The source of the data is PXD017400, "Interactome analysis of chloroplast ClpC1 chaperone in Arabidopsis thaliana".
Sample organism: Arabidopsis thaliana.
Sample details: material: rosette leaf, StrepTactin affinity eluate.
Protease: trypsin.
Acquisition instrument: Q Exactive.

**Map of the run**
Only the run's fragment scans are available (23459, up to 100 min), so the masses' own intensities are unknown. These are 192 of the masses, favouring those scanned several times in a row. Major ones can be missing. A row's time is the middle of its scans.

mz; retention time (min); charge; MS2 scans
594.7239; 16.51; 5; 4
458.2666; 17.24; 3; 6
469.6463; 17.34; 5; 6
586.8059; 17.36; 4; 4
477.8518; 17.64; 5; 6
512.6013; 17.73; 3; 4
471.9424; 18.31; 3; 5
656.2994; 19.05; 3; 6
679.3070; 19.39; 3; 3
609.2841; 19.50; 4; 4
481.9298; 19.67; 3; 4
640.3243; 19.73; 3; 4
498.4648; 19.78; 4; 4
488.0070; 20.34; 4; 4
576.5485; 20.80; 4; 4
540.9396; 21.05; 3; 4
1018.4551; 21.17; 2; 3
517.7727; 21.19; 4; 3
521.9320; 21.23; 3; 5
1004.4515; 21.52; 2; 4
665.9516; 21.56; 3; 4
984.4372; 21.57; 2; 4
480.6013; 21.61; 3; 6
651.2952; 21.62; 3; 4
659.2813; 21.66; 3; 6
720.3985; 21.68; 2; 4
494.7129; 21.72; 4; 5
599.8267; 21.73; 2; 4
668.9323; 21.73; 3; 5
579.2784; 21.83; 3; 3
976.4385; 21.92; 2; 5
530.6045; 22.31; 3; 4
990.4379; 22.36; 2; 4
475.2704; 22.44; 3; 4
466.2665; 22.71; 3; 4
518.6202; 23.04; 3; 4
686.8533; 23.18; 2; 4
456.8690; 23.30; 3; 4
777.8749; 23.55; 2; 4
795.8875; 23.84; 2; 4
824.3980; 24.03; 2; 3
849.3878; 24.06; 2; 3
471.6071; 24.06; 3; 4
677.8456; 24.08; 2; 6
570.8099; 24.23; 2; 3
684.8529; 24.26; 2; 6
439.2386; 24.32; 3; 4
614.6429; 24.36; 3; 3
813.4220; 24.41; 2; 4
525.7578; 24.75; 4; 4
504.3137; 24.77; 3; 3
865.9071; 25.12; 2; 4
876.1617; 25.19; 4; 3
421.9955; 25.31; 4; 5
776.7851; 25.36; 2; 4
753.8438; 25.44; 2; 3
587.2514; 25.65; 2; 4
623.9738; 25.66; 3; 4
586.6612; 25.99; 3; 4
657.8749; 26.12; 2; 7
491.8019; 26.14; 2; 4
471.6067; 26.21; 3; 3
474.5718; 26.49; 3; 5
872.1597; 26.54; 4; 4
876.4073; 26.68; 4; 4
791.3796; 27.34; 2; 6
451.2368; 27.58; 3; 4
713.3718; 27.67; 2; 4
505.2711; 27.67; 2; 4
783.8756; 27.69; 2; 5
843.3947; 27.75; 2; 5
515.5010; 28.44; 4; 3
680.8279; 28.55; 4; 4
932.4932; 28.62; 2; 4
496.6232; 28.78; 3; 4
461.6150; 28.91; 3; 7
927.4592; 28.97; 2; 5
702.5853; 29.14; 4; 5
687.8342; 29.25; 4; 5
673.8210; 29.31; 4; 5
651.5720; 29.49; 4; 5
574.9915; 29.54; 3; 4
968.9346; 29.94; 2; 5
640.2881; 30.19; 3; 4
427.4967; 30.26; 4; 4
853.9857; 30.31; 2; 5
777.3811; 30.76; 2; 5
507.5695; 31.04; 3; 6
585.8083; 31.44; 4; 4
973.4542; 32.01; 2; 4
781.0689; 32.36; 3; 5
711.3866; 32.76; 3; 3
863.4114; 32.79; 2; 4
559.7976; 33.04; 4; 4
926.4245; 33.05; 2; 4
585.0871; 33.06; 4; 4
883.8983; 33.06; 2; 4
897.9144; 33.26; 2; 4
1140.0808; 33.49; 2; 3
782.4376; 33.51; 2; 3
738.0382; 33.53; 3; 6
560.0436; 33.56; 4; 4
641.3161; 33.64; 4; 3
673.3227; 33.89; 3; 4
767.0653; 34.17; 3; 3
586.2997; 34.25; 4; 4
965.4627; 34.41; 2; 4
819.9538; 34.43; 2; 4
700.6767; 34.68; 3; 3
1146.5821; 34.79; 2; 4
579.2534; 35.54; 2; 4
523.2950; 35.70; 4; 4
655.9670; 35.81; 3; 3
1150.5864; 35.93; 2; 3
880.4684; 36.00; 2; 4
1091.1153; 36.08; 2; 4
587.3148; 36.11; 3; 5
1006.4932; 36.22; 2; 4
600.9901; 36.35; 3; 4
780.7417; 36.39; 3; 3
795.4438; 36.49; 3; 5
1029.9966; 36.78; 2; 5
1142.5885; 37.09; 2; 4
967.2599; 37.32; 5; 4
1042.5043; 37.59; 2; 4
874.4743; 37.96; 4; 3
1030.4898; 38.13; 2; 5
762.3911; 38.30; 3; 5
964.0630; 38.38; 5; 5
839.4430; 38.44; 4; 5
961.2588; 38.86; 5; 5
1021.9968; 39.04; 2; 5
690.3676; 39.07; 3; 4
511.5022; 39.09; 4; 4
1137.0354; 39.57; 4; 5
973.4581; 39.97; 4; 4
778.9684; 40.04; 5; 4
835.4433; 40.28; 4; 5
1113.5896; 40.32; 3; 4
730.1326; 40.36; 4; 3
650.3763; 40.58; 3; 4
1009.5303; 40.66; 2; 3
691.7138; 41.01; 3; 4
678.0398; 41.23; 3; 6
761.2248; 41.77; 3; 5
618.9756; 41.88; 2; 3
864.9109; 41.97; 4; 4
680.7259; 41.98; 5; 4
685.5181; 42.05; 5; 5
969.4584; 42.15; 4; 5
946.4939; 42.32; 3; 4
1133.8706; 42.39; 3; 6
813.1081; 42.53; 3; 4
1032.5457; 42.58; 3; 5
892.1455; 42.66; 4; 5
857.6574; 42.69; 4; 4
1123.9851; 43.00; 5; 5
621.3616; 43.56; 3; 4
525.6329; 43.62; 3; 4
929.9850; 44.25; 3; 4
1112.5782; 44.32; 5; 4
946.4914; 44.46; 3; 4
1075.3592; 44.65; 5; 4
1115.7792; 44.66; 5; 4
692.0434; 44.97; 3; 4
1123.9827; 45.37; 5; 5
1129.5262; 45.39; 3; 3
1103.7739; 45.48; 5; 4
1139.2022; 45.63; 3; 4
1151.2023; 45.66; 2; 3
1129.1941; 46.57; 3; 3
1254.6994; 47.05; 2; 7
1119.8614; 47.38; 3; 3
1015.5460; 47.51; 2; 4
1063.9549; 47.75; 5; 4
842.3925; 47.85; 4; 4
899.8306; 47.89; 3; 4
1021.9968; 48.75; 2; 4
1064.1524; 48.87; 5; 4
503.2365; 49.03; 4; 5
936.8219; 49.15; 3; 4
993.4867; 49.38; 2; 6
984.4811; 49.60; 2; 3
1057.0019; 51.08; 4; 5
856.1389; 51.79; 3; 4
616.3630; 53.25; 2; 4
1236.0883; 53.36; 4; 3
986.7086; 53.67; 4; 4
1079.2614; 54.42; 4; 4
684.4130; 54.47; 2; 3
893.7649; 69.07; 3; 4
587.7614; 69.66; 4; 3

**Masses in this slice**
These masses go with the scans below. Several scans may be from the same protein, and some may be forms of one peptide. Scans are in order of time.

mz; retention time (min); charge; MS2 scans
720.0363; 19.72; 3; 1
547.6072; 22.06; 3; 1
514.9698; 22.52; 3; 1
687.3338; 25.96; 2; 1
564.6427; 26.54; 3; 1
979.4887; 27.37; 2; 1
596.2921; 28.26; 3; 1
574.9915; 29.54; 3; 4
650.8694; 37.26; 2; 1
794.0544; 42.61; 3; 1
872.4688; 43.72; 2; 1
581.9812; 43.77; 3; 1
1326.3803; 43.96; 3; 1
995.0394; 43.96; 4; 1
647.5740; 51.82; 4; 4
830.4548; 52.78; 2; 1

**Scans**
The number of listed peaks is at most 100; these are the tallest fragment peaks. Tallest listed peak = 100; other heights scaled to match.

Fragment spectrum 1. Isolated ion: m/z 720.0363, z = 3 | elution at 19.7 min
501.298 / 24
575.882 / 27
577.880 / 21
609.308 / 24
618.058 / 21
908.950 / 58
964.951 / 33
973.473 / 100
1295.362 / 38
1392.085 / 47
Peak annotations:
501.30,y4
908.95,y16^2
964.95,y17-17^2
973.47,y17^2
Rank 1: VIEADSNIEKNDSLEPEKK
Reliability: low

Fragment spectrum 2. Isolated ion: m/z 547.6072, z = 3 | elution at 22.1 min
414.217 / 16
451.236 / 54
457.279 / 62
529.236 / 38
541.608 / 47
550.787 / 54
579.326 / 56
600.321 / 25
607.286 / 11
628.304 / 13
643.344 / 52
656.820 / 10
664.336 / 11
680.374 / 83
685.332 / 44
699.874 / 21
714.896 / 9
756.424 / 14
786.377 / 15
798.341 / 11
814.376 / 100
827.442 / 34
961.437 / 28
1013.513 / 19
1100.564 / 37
Peak annotations:
414.22,y6^2
451.24,y3
529.24,b4
541.61,precursor-18^3
579.33,y4
628.30,b5
680.37,y5
685.33,b6
786.38,a7
814.38,b7
827.44,y6
961.44,b8
1013.51,y8
Rank 1: NREEVGEFTKFER
Reliability: very high

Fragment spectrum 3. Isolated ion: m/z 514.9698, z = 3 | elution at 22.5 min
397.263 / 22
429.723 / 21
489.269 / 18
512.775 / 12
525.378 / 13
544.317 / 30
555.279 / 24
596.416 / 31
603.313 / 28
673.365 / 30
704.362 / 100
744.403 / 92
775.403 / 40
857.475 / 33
Peak annotations:
429.72,y9-18^2
489.27,y5
525.38,b5
596.42,b6
603.31,y6
704.36,y7
775.40,y8
Rank 1: LKVAIAATATNDAVGK
Reliability: high

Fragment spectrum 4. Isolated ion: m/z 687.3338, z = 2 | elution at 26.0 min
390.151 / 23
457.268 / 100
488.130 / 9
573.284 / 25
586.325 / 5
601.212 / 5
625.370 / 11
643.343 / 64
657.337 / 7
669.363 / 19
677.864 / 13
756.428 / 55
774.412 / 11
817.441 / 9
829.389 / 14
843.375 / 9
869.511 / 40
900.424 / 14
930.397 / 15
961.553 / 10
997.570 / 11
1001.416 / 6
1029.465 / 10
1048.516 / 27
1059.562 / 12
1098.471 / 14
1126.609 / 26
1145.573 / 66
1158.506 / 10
Peak annotations:
457.27,y4
586.33,y5
756.43,y7
869.51,y8
Rank 1: EMEDLGLEPNVK
Reliability: high
Apparently also in the isolation window: LTEEAGDYTAFR, 2+, precursor 686.83. Ions: y5 657.34, y7 829.39, y8 900.42, y9 1029.47, y10 1158.51

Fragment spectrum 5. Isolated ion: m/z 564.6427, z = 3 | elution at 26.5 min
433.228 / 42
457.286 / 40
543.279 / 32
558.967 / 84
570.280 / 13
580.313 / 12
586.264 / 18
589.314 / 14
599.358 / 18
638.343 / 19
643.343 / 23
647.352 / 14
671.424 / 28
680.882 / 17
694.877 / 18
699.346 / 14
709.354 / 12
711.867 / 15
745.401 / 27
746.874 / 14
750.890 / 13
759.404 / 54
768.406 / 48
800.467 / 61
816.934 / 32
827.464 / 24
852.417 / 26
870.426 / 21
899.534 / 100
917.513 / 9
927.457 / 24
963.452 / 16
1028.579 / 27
Peak annotations:
433.23,y6^2
558.97,precursor-17^3
580.31,y4
599.36,b5
638.34,b10^2
647.35,y10^2
694.88,b11^2
709.35,y5
711.87,y11^2
750.89,b12-17^2
759.40,b12^2
768.41,y12^2
827.46,b7
963.45,y7-17
Rank 1: RIESLIDREYLER
Reliability: very high

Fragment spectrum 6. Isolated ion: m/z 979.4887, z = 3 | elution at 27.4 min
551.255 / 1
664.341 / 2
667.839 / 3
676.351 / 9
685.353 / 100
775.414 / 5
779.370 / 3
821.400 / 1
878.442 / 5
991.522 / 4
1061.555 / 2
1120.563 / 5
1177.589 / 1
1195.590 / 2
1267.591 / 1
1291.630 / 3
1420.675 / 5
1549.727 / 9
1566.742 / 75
Peak annotations: no assignments
Rank 1: no confident match

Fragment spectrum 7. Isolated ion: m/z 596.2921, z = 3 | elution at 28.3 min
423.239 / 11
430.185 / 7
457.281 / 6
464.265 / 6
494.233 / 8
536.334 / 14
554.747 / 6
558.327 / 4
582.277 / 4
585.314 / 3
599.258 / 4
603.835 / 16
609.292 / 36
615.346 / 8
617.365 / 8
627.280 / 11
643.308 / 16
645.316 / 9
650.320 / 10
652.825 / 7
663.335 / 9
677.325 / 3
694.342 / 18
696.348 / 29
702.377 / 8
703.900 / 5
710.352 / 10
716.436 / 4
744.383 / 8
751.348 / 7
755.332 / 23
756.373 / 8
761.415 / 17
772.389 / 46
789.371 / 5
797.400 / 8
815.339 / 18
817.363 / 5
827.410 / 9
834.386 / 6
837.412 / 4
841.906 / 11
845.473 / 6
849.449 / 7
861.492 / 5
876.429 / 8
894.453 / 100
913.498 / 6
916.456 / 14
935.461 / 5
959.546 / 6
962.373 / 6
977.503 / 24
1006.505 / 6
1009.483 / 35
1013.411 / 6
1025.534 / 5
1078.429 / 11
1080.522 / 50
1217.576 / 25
Peak annotations:
423.24,y3
609.29,y10^2
694.34,y12^2
696.35,y5
772.39,y14^2
797.40,y6
876.43,y7-18
894.45,y7
1009.48,y8
1080.52,y9
1217.58,y10
Rank 1: NEGVGIHADPTC(cam)LTFR
Reliability: low
Close rivals: NEGVGLHADPTC(cam)LTFR - low
I/L variants: identical fragment masses.

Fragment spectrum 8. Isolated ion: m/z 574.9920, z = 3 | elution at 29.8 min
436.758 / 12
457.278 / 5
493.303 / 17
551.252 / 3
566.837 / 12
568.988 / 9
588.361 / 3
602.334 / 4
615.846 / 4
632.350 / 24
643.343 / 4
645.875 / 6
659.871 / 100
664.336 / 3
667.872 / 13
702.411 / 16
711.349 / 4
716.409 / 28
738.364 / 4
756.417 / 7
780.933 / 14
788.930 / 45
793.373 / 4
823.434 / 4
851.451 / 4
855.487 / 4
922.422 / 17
Peak annotations: no assignments
Rank 1: no peptide assigned

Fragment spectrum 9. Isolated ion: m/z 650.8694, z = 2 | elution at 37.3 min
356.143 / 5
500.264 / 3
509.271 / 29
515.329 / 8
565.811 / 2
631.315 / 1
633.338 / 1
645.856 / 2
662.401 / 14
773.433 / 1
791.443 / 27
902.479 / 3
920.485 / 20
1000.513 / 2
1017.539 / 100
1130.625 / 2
Peak annotations:
500.26,y9-18^2
509.27,y9^2
515.33,y5
565.81,y10^2
662.40,y6
773.43,y7-18
791.44,y7
902.48,y8-18
920.49,y8
1000.51,y9-17
1017.54,y9
1130.63,y10
Rank 1: GLIPEEFGVIAR
Reliability: very high

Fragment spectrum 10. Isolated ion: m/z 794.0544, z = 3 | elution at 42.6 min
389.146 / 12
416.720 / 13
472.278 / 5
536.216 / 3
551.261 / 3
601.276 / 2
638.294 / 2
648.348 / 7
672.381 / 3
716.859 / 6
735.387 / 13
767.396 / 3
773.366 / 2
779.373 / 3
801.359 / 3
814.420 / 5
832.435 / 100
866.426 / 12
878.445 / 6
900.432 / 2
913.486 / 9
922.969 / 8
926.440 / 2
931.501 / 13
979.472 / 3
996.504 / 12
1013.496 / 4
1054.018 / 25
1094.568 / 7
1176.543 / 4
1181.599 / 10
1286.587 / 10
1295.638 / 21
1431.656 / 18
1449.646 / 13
Peak annotations:
389.15,b3
416.72,y7^2
536.22,b4
648.35,y5
716.86,y12^2
735.39,y6
814.42,y7-18
832.44,y7
866.43,y15^2
913.49,y8-18
922.97,y16^2
931.50,y8
996.50,y17^2
1054.02,y18^2
1094.57,y9
1181.60,y10
1286.59,b11
1295.64,y11
1449.65,b12
Rank 1: SWDFLGLEHNSYVPSSSIWR
Reliability: very high

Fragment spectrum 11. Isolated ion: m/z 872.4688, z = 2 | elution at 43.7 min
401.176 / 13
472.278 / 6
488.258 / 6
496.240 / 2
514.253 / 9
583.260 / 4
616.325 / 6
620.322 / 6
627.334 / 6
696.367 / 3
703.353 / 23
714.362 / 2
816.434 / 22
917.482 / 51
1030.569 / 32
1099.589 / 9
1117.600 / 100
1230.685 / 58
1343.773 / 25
Peak annotations:
488.26,y4
496.24,b5-18
514.25,b5
616.33,y5
627.33,b6
696.37,b7-18
703.35,y6
714.36,b7
816.43,y7
917.48,y8
1030.57,y9
1099.59,y10-18
1117.60,y10
1230.69,y11
1343.77,y12
Rank 1: DVGELLSLTLSQAQNR
Reliability: very high

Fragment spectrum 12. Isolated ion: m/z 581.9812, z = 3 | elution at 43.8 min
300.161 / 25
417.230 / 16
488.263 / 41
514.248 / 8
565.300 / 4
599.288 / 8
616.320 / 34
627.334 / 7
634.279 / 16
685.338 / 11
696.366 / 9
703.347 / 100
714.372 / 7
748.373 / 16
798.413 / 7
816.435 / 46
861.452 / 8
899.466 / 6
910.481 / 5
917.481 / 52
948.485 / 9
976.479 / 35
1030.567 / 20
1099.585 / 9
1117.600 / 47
Same neutral mass as scan 11, in a different charge state and at about the same time. Shared peaks include that scan's b7, y4, y5, y6, y7, y8, y9 and y10.
Peak annotations:
488.26,y4
514.25,b5
599.29,y5-17
616.32,y5
627.33,b6
685.34,y6-18
696.37,b7-18
703.35,y6
714.37,b7
798.41,y7-18
816.44,y7
899.47,y8-18
910.48,b9-18
917.48,y8
1030.57,y9
1099.59,y10-18
1117.60,y10
Rank 1: DVGELLSLTLSQAQNR
Reliability: very high

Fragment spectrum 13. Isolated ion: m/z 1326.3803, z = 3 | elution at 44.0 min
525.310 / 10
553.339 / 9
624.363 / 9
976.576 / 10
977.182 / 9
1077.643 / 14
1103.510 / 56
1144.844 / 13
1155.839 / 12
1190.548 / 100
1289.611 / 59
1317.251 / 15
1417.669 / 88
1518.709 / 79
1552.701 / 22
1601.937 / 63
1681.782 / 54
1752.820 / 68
Peak annotations:
525.31,b6
976.58,b10
1077.64,b22^2
1103.51,y9
1190.55,y10
1289.61,y11
1417.67,y13
1518.71,y14
1601.94,b16
1681.78,y15
1752.82,y16
Rank 1: GPSIVAPQILKPDITAPGVSVIAAYTGAVSPTNEQFDPR
Reliability: high

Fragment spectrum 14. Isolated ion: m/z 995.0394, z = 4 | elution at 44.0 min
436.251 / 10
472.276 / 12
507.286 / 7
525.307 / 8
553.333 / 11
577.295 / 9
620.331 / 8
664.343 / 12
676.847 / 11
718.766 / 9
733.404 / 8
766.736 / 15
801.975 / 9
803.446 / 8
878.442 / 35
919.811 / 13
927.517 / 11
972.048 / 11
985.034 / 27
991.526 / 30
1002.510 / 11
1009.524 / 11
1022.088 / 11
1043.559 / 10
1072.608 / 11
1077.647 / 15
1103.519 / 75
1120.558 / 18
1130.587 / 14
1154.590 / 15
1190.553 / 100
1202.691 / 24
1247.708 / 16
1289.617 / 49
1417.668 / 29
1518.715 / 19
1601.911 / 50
Same neutral mass as scan 13, in a different charge state and at about the same time. The peaks in common include scan 13's b6, b16, b22^2, y9, y10, y11, y13 and y14.
Peak annotations:
436.25,b5-18
507.29,b6-18
525.31,b6
733.40,b8-17
1009.52,y19-18^2
1077.65,b22^2
1103.52,y9
1190.55,y10
1289.62,y11
1417.67,y13
1518.72,y14
1601.91,b16
Rank 1: GPSIVAPQILKPDITAPGVSVIAAYTGAVSPTNEQFDPR
Reliability: low

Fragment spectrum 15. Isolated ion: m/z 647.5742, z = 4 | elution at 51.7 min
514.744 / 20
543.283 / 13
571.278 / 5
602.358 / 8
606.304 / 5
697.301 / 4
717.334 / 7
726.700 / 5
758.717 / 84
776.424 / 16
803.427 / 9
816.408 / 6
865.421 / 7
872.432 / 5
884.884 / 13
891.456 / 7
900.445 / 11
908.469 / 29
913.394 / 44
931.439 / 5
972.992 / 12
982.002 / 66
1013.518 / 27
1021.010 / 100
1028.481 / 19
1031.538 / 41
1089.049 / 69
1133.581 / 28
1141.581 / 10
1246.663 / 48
Peak annotations: no assignments
Rank 1: not identified

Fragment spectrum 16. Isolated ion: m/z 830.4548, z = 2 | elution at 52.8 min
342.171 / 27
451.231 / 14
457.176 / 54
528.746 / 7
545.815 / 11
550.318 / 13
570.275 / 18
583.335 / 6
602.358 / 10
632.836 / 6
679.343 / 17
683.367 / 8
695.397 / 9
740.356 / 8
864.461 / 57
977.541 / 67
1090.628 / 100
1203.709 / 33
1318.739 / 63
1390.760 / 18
Peak annotations:
545.82,y10^2
570.28,b5
602.36,y11^2
683.37,b6
695.40,y13^2
977.54,y9
1090.63,y10
1203.71,y11
Rank 1: (fo)-EIGELIAKAM(ox)EKVGK
Reliability: very low

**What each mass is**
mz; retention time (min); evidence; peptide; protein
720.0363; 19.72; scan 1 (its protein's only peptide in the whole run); VIEADSNIEKNDSLEPEKK (uncertain); Uncharacterized protein At2g22400 (Q9SJZ4), if the peptide is right (rests on one peptide)
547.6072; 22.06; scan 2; NREEVGEFTKFER; LOX2
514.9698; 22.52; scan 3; LKVAIAATATNDAVGK; EX1
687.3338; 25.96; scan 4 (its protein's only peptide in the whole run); EMEDLGLEPNVK; EMB1006 (rests on one peptide)
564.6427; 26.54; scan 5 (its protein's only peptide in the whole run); RIESLIDREYLER; CUL4 (rests on one peptide)
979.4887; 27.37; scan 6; unknown; -
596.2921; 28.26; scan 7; NEGVGIHADPTC(cam)LTFR (I or L uncertain); RPH8A (or a close relative)
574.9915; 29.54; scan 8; unknown; -
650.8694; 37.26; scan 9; GLIPEEFGVIAR; EX1
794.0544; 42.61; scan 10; SWDFLGLEHNSYVPSSSIWR; AIR3
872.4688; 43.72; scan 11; DVGELLSLTLSQAQNR; EX1
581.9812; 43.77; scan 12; DVGELLSLTLSQAQNR; EX1
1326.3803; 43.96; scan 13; GPSIVAPQILKPDITAPGVSVIAAYTGAVSPTNEQFDPR; AIR3
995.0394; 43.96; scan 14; GPSIVAPQILKPDITAPGVSVIAAYTGAVSPTNEQFDPR (uncertain); AIR3, if the peptide is right
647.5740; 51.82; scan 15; unknown; -
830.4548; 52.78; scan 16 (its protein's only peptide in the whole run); (fo)-EIGELIAKAM(ox)EKVGK (only a guess); CPN60, if the peptide is right (rests on one peptide)

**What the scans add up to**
- Scans 3, 9, 11 and 12: 3 peptides of Protein EXECUTER 1, chloroplastic (EX1, Q93YW0). These scans cover residues 152-167, 504-519 and 615-626 of its 684 residues.
- Scans 10 and 13: 2 peptides of Subtilisin-like protease SBT5.3 (AIR3, Q9ZSP5). These scans cover residues 120-139 and 512-550 of its 772 residues. Scan 14 may belong here too.